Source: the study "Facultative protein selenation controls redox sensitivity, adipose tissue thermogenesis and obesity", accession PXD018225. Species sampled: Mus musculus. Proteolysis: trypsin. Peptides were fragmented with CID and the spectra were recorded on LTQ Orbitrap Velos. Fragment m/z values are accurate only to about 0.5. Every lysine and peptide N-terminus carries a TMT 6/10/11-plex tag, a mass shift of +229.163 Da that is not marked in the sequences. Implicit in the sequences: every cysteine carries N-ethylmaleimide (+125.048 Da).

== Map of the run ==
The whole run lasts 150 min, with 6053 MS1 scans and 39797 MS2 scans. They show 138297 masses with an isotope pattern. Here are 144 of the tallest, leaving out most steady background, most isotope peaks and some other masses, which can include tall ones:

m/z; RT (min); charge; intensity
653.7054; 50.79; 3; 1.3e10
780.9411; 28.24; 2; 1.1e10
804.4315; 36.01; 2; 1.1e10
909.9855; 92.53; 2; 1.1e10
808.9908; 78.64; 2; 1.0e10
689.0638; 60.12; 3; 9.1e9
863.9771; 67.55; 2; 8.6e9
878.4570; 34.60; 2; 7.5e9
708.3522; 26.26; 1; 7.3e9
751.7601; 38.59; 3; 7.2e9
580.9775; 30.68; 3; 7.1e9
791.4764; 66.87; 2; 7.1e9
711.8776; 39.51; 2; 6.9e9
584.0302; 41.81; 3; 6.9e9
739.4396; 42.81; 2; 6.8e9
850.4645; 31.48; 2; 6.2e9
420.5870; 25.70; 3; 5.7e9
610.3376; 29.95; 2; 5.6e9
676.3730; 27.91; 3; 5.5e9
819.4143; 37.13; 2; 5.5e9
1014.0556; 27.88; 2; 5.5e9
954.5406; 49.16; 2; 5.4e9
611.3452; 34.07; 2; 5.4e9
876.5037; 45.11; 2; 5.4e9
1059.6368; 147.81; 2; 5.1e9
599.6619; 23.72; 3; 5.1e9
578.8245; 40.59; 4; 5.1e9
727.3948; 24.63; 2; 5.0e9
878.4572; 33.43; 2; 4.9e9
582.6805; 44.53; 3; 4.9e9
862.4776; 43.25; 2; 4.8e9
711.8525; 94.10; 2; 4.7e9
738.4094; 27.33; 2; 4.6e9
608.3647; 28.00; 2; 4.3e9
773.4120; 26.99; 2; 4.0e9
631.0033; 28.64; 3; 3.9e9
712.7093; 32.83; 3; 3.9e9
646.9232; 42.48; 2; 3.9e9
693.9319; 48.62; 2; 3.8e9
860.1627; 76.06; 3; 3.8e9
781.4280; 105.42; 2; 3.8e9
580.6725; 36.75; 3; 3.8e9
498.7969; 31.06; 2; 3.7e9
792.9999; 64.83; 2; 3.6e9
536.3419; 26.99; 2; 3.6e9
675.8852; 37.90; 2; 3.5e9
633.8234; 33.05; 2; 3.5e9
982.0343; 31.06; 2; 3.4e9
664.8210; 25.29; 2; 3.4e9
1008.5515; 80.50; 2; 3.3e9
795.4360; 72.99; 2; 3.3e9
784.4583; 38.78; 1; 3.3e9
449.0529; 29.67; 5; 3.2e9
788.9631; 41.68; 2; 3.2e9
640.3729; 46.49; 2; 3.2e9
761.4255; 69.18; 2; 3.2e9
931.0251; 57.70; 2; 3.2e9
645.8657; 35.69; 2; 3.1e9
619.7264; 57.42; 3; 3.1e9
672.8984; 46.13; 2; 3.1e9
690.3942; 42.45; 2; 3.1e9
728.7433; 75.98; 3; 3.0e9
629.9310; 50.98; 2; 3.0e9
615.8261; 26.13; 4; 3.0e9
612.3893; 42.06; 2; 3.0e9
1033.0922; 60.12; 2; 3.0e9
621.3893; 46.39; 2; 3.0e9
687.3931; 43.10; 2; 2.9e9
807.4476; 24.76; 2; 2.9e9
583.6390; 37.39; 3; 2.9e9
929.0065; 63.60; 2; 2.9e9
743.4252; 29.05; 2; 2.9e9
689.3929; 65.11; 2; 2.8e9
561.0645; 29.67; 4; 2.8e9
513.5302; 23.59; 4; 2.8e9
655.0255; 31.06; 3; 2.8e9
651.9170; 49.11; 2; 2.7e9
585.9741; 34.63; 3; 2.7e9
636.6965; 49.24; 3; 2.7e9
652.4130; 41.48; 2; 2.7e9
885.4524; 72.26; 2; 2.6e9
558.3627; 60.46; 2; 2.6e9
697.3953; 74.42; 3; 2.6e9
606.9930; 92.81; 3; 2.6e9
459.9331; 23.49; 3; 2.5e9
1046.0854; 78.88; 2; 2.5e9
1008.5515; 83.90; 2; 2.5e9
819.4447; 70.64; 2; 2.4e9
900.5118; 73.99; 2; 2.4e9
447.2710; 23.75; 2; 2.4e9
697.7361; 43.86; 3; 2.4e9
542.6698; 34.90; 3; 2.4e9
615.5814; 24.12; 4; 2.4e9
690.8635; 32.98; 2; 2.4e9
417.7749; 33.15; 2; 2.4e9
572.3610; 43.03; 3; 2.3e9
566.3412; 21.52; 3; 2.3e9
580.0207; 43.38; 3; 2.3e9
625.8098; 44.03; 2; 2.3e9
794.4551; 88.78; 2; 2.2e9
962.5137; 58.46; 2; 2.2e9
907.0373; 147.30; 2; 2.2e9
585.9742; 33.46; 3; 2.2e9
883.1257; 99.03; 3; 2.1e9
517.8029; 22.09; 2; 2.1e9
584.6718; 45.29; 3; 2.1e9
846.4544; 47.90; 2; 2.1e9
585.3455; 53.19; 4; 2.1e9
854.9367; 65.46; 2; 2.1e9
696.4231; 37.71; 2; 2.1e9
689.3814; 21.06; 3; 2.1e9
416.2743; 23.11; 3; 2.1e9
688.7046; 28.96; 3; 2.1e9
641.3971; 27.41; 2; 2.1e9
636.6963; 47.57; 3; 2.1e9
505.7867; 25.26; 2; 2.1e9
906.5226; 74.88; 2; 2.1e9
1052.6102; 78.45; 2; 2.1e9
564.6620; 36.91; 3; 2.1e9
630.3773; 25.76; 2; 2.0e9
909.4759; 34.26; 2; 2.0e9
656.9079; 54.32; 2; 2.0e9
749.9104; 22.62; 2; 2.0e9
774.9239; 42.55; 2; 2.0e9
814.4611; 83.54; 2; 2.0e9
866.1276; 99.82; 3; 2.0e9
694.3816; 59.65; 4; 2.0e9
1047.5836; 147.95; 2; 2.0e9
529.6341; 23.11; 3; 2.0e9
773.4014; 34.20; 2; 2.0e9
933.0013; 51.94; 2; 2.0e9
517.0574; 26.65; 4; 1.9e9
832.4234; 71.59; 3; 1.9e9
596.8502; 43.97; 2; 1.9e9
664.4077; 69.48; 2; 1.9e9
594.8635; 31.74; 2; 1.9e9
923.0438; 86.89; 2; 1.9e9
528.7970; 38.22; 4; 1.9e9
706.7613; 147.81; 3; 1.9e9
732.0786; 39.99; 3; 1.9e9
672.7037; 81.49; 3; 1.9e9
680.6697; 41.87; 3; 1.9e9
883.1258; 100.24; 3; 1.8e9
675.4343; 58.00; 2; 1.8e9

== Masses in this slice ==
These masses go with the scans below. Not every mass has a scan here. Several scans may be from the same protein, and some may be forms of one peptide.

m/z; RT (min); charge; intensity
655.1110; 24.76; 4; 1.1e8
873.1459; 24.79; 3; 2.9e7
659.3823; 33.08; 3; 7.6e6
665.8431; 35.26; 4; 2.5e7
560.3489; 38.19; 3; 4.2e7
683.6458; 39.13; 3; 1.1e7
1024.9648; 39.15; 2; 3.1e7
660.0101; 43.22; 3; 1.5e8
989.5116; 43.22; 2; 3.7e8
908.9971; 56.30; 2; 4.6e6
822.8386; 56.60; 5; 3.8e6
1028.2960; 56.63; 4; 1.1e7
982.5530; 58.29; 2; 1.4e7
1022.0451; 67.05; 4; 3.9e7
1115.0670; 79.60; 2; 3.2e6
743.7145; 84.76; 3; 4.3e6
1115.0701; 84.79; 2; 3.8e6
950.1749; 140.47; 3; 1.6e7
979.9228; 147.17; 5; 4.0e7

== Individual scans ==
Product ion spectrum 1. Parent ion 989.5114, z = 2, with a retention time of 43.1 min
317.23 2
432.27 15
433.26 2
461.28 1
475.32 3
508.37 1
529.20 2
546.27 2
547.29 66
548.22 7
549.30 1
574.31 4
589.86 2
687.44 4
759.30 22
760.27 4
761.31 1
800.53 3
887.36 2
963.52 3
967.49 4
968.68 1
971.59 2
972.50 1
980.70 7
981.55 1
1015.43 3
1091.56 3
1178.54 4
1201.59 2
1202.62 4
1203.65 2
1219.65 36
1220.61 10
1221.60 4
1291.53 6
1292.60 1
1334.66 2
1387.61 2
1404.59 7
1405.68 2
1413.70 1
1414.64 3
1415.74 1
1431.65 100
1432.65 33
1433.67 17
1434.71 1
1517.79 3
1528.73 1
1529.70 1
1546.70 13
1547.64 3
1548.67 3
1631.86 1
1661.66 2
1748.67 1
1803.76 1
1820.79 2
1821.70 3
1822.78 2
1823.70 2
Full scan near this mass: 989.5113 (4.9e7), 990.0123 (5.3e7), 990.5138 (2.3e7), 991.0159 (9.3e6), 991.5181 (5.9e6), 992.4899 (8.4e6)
Ions assigned: 432.27: b2; 433.26: b2 isotope; 529.20: b3-18; 546.27: y9^2+; 547.29: b3; 548.22: b3 isotope; 574.31: y5; 687.44: y6; 759.30: b5; 760.27: b5 isotope; 800.53: y7; 887.36: b6; 963.52: y8; 980.70: parent-18^2+; 1015.43: b7; 1091.56: y9; 1178.54: b8; 1202.62: y10-17; 1203.65: y10-17 isotope; 1219.65: y10; 1220.61: y10 isotope; 1291.53: b9; 1292.60: b9 isotope; 1404.59: b10; 1405.68: b10 isotope; 1413.70: y12-18; 1414.64: y12-17; 1415.74: y12-17 isotope; 1431.65: y12; 1432.65: y12 isotope; 1517.79: b11; 1528.73: y13-18; 1546.70: y13; 1547.64: y13 isotope
Suggested sequence: SDDPDQQYLILNTAR (confident)
From: Vacuolar protein sorting-associated protein 35 (Vps35, Q9EQH3)

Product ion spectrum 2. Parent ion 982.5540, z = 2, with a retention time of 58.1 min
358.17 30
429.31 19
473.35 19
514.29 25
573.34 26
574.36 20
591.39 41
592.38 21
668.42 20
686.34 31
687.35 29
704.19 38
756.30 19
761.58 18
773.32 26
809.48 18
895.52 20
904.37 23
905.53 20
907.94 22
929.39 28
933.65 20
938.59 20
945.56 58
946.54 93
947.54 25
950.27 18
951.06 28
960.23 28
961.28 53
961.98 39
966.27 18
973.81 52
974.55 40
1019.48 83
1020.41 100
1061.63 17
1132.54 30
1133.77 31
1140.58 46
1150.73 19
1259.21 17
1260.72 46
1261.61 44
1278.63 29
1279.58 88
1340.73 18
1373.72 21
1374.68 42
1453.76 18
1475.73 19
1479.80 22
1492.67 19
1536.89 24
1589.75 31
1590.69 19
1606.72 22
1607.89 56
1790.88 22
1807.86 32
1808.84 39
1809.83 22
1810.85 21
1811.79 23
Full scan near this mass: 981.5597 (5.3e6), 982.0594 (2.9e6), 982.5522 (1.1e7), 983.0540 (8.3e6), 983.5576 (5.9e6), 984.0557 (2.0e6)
Ions assigned: 358.17: b1; 429.31: b2; 473.35: y2-17; 573.34: b4 or y3-18; 591.39: y3; 592.38: y3 isotope; 668.42: b5-18; 686.34: b5; 756.30: b6-17; 773.32: b6; 904.37: b7; 945.56: y6; 973.81: parent-18^2+; 1019.48: b8; 1132.54: b9; 1260.72: b10; 1261.61: b10 isotope; 1278.63: y9; 1373.72: b11; 1374.68: y10-17; 1606.72: y13
Suggested sequence: QAGSISMDLQLTNK (confident)
From: AP-1 complex subunit beta-1 (Ap1b1, O35643)

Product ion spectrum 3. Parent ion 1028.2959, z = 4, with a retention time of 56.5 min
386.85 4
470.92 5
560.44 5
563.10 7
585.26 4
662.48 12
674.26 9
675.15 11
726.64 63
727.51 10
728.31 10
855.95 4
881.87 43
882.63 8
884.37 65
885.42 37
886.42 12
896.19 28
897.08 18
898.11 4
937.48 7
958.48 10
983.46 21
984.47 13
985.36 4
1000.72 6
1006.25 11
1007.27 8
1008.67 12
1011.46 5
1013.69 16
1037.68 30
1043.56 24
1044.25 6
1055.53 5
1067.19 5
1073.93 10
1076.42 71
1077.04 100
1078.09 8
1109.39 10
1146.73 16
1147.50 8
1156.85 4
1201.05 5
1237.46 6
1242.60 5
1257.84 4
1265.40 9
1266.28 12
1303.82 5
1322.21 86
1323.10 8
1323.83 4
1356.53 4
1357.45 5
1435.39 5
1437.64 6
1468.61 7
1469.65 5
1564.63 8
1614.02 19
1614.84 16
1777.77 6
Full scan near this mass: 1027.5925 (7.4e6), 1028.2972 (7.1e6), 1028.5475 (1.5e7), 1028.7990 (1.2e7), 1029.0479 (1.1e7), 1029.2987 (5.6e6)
Ions assigned: 386.85: b3^2+; 470.92: b5^2+; 563.10: b7^2+; 662.48: b9^2+; 674.26: y5; 726.64: b10^2+; 884.37: y7; 885.42: y7 isotope; 896.19: b13^2+; 983.46: y8; 984.47: y8 isotope; 1008.67: b15^2+; 1201.05: b19^2+; 1242.60: y11; 1265.40: b20^2+; 1322.21: b21^2+; 1323.83: b9; 1468.61: y13; 1469.65: y13 isotope; 1614.02: b27^2+
Suggested sequence: KANPAIAQAQPNQPQEAGQQLPESTAVPLPSSCR (probable)
From: SAYSvFN domain-containing protein 1 (Saysd1, Q8K190)

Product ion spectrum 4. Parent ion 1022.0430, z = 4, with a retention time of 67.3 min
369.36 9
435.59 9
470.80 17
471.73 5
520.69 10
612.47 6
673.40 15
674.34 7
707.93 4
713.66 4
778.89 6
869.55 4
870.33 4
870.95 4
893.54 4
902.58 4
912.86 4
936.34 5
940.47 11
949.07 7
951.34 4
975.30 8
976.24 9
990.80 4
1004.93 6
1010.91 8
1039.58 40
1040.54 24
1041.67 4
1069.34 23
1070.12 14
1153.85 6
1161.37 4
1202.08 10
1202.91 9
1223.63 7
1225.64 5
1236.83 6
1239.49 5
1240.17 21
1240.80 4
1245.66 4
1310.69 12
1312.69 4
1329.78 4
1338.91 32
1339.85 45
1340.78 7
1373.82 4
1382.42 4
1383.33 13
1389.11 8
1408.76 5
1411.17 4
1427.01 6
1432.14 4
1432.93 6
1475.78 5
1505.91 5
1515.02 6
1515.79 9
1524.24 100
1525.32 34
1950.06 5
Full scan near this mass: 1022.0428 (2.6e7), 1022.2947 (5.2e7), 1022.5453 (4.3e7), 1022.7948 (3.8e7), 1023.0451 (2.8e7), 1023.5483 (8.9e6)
Ions assigned: 369.36: y3; 435.59: b6^2+; 470.80: b7^2+; 612.47: y10^2+; 673.40: b4; 674.34: b4 isotope; 869.55: b6; 940.47: b7; 1039.58: b8; 1040.54: b8 isotope; 1069.34: b17^2+; 1153.85: y19^2+; 1161.37: b19^2+; 1223.63: y10; 1310.69: y11; 1329.78: y23-18^2+; 1338.91: y23^2+; 1382.42: y24^2+; 1524.24: y27^2+
Suggested sequence: DTLNPVAVPVSSPTATKPSPANTASPCTSNINPPR (probable)
From: La-related protein 4 (Larp4, Q8BWW4)

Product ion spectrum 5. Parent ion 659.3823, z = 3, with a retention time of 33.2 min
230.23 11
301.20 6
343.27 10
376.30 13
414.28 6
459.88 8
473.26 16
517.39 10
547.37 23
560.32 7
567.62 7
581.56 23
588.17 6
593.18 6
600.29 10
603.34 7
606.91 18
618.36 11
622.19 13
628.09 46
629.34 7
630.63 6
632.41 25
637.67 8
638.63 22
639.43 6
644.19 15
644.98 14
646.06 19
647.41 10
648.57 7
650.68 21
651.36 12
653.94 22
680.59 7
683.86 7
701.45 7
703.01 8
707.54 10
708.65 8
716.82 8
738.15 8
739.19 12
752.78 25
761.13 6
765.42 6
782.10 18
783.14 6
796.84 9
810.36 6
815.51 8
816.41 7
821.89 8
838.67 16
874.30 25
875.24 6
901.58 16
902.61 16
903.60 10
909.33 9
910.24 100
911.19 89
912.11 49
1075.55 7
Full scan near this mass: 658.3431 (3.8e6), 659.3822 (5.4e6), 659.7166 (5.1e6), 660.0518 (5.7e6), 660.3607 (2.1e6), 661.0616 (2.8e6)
Ions assigned: 301.20: b1; 376.30: y1; 414.28: b2; 459.88: b4^2+; 473.26: y2; 581.56: b6^2+; 629.34: b7-18^2+; 638.63: b7^2+; 701.45: y3; 752.78: b8^2+; 782.10: y8^2+; 815.51: y4; 838.67: y9^2+; 901.58: b4-17
Suggested sequence: ALFKNENCPK (confident)
From: La-related protein 4 (Larp4, Q8BWW4)

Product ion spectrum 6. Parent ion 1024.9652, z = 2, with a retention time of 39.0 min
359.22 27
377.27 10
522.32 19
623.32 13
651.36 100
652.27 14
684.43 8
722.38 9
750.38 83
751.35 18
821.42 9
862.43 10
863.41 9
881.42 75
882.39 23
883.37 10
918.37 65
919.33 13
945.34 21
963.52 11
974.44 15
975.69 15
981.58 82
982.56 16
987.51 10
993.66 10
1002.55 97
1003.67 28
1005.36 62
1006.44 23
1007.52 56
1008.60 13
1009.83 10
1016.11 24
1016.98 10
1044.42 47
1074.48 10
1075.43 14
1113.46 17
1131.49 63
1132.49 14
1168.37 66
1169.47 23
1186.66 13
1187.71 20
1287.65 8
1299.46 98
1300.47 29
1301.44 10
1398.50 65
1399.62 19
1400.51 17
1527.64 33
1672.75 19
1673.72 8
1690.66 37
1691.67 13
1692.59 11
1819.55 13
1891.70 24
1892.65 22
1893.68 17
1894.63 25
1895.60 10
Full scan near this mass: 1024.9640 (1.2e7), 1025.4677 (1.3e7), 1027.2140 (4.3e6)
Ions assigned: 359.22: b1; 377.27: y3; 522.32: b2; 623.32: a3; 651.36: b3; 652.27: b3 isotope; 722.38: a4; 750.38: b4; 751.35: b4 isotope; 821.42: y6; 881.42: b5; 882.39: b5 isotope; 918.37: y7; 919.33: y7 isotope; 1005.36: y8; 1006.44: y8 isotope; 1016.11: parent-18^2+; 1044.42: b6; 1113.46: b7-18; 1131.49: b7; 1132.49: b7 isotope; 1168.37: y9; 1169.47: y9 isotope; 1299.46: y10; 1300.47: y10 isotope; 1398.50: y11; 1399.62: y11 isotope; 1527.64: y12; 1672.75: b11; 1673.72: b11 isotope; 1690.66: y13; 1691.67: y13 isotope
Suggested sequence: EYEVMYSPSCETTR (confident)
From: La-related protein 4 (Larp4, Q8BWW4)

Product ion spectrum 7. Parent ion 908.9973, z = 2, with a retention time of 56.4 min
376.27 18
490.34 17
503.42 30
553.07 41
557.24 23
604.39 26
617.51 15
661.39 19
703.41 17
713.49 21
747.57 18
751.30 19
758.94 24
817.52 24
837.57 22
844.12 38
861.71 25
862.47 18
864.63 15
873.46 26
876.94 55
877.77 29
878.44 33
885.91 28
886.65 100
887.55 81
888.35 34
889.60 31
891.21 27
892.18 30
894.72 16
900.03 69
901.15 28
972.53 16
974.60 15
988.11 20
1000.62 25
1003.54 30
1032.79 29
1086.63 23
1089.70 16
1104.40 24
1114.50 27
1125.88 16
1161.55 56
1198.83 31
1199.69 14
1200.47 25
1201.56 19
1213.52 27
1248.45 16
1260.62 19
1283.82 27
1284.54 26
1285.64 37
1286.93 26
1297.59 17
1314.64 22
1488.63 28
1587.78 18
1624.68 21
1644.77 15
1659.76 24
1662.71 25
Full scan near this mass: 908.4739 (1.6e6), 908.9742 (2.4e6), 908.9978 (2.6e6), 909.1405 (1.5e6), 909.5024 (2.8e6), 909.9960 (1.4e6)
Ions assigned: 376.27: y1; 490.34: y3; 553.07: y8^2+; 557.24: b2; 604.39: y4; 703.41: y5; 817.52: y6; 900.03: parent-18^2+; 1003.54: y7; 1104.40: y8; 1114.50: b7; 1161.55: y9; 1213.52: b8; 1260.62: y10; 1488.63: y11
Suggested sequence: VCVGTWNVNGGK (confident)
From: Synaptojanin-1 (Synj1, Q8CHC4)

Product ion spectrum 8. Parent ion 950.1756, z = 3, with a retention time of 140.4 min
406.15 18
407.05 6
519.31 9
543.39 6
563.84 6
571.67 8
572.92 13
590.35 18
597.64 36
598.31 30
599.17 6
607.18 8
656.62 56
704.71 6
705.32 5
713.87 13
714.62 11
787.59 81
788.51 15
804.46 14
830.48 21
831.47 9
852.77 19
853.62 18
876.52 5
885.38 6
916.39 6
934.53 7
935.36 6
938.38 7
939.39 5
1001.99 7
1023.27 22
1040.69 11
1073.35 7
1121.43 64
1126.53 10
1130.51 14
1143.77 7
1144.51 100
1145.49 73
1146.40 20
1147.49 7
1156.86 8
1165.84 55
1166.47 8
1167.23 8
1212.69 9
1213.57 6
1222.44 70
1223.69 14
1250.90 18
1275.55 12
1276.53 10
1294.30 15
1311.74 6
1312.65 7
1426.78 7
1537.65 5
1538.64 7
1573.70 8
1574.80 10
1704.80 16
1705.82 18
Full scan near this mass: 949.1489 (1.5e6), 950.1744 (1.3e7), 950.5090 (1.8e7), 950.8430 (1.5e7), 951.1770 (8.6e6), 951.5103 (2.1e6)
Ions assigned: 406.15: y4; 407.05: y4 isotope; 519.31: y5; 543.39: b3; 572.92: y12^2+; 590.35: y6; 656.62: b11^2+; 713.87: b12^2+; 787.59: b13^2+; 804.46: y8; 830.48: b6; 831.47: b6 isotope; 852.77: b14^2+; 1023.27: b18^2+; 1040.69: b8; 1121.43: b20-18^2+; 1126.53: y12-18; 1130.51: b20^2+; 1144.51: y12; 1145.49: y12 isotope; 1165.84: b21^2+; 1212.69: b10; 1213.57: b10 isotope; 1222.44: b22^2+; 1250.90: b23^2+ or y25-18^2+; 1275.55: y13; 1276.53: y13 isotope; 1294.30: b24^2+; 1311.74: b11; 1426.78: b12; 1537.65: y15; 1573.70: b13; 1704.80: b14; 1705.82: b14 isotope
Suggested sequence: TLVADTPLTAVDFMPDGATLAIGSSR (probable)
From: Protein NEDD1 (Nedd1, P33215)

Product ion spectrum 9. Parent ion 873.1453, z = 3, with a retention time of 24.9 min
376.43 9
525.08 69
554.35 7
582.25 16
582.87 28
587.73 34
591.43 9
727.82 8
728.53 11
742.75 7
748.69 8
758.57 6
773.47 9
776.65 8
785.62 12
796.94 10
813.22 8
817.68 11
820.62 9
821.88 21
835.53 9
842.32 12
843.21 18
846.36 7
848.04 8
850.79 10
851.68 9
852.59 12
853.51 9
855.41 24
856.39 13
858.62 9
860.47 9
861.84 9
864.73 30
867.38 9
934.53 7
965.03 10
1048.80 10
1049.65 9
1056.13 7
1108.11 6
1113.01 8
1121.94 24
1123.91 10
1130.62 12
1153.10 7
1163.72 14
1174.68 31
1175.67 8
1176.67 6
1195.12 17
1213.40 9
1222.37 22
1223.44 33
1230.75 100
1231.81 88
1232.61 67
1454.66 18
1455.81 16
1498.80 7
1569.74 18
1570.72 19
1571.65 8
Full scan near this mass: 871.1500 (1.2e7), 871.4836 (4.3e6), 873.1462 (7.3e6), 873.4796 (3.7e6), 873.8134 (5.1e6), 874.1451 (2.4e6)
Ions assigned: 376.43: y1; 525.08: y4^2+; 582.25: y5^2+; 727.82: b8^2+; 776.65: b9-18^2+; 785.62: b9^2+; 813.22: y9^2+; 867.38: parent-18^3+; 934.53: y11^2+; 1048.80: y4 or b11-17^2+; 1121.94: b12^2+; 1163.72: y5; 1454.66: b8; 1455.81: b8 isotope; 1569.74: b9; 1570.72: b9 isotope
Suggested sequence: YKENSQMDDKWEK (probable)
From: Vacuolar protein sorting-associated protein 35 (Vps35, Q9EQH3)

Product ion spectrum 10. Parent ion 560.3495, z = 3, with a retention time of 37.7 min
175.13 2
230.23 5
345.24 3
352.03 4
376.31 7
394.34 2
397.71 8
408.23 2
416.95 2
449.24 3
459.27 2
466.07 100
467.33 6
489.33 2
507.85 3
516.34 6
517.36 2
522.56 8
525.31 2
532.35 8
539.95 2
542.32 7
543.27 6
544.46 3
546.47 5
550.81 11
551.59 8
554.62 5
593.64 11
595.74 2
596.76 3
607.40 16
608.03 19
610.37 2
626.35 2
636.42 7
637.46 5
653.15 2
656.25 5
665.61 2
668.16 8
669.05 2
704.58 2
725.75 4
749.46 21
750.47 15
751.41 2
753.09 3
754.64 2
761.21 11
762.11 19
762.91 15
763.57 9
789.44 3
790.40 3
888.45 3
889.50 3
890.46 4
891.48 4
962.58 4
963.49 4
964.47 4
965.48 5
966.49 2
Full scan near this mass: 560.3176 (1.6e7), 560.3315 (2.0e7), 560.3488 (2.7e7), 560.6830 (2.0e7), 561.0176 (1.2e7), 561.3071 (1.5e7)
Ions assigned: 175.13: y1; 345.24: b1; 466.07: y4 or b4^2+; 489.33: y9^2+; 522.56: b5^2+; 550.81: b6^2+; 607.40: b7^2+; 636.42: y6; 668.16: y10^2+; 704.58: b9^2+; 749.46: y7; 753.09: b10^2+
Suggested sequence: DKIDIGLPPPR (confident)
From: Large ribosomal subunit protein mL38 (Mrpl38, Q8K2M0)

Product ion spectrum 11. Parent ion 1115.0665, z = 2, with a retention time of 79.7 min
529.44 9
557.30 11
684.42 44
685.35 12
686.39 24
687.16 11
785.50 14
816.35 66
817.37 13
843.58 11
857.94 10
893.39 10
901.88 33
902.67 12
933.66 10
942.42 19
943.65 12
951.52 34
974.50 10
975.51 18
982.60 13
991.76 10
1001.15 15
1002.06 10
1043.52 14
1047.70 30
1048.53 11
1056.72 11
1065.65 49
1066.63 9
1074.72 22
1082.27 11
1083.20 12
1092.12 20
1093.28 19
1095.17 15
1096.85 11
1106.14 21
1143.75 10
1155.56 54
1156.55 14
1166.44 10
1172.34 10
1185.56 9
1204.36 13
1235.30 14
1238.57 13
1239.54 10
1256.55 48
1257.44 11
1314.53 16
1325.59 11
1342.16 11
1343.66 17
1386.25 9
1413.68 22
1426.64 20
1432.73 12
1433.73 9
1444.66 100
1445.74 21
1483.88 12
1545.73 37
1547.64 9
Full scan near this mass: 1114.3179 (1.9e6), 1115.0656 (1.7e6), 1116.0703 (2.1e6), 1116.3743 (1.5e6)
Ions assigned: 529.44: b3 or y9^2+; 684.42: y6; 685.35: y6 isotope; 686.39: a5; 843.58: b6; 1106.14: parent-18^2+; 1155.56: b8-17; 1156.55: b8-17 isotope; 1432.73: b10; 1433.73: b10 isotope; 1545.73: b11
Suggested sequence: VAEGQETCPYLPPFPAR (probable)
From: Large ribosomal subunit protein mL38 (Mrpl38, Q8K2M0)

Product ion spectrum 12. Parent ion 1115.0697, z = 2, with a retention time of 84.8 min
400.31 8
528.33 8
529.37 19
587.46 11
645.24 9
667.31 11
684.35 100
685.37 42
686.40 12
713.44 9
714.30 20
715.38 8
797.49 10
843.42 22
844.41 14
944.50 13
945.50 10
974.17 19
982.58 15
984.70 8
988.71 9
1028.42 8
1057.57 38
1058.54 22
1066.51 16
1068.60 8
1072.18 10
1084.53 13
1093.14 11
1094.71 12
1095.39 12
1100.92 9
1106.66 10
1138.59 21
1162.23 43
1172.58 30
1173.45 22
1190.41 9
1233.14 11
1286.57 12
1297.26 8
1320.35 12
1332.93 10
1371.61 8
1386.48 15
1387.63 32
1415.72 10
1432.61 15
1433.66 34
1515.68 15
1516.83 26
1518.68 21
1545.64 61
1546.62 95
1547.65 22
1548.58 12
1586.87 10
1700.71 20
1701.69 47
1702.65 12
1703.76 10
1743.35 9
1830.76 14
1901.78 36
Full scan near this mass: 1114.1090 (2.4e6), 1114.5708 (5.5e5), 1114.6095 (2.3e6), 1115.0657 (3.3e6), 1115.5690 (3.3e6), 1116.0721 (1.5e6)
The same precursor as scan 11, but 5 min later. Shared peaks include that scan's b6, b10, b11 and y6.
Ions assigned: 400.31: b2; 529.37: b3; 587.46: y5; 667.31: y6-17; 684.35: y6; 685.37: y6 isotope; 714.30: b5; 715.38: b5 isotope; 797.49: y7; 843.42: b6; 844.41: b6 isotope; 944.50: b7; 945.50: b7 isotope; 1057.57: y9; 1058.54: y9 isotope; 1172.58: b8; 1173.45: b8 isotope; 1386.48: y11; 1415.72: b10-17; 1432.61: b10; 1515.68: y12; 1545.64: b11; 1700.71: y14
Suggested sequence: VAEGQETCPYLPPFPAR (confident)
From: Large ribosomal subunit protein mL38 (Mrpl38, Q8K2M0)

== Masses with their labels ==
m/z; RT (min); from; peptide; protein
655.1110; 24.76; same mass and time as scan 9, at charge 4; YKENSQMDDKWEK; Vps35
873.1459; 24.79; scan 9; YKENSQMDDKWEK; Vps35
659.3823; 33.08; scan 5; ALFKNENCPK; Larp4
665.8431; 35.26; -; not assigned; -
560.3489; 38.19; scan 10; DKIDIGLPPPR; Mrpl38
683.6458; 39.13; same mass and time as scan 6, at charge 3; EYEVMYSPSCETTR; Larp4
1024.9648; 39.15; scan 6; EYEVMYSPSCETTR; Larp4
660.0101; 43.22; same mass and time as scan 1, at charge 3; SDDPDQQYLILNTAR; Vps35
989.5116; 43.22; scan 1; SDDPDQQYLILNTAR; Vps35
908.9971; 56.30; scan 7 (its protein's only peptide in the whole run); VCVGTWNVNGGK; Synj1 (rests on one peptide)
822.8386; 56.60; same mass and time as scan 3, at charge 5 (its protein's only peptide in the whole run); KANPAIAQAQPNQPQEAGQQLPESTAVPLPSSCR; Saysd1 (rests on one peptide)
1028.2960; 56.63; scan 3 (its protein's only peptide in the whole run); KANPAIAQAQPNQPQEAGQQLPESTAVPLPSSCR; Saysd1 (rests on one peptide)
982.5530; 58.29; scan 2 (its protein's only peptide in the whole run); QAGSISMDLQLTNK; Ap1b1 (rests on one peptide)
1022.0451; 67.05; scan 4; DTLNPVAVPVSSPTATKPSPANTASPCTSNINPPR; Larp4
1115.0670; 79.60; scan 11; VAEGQETCPYLPPFPAR; Mrpl38
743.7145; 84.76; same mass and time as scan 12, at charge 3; VAEGQETCPYLPPFPAR; Mrpl38
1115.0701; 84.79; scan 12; VAEGQETCPYLPPFPAR; Mrpl38
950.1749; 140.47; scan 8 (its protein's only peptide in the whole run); TLVADTPLTAVDFMPDGATLAIGSSR; Nedd1 (rests on one peptide)
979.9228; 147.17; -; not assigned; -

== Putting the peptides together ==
- Scans 1 and 9: 2 peptides of Vacuolar protein sorting-associated protein 35 (Vps35, Q9EQH3). These scans cover residues 500-514 and 543-555 of its 796 residues.
- Scans 4, 5 and 6: 3 peptides of La-related protein 4 (Larp4, Q8BWW4). These scans cover residues 63-76, 213-222 and 568-602 of its 719 residues.
- Scans 10, 11 and 12: 2 peptides of Large ribosomal subunit protein mL38 (Mrpl38, Q8K2M0). These scans cover residues 86-96 and 245-261 of its 380 residues.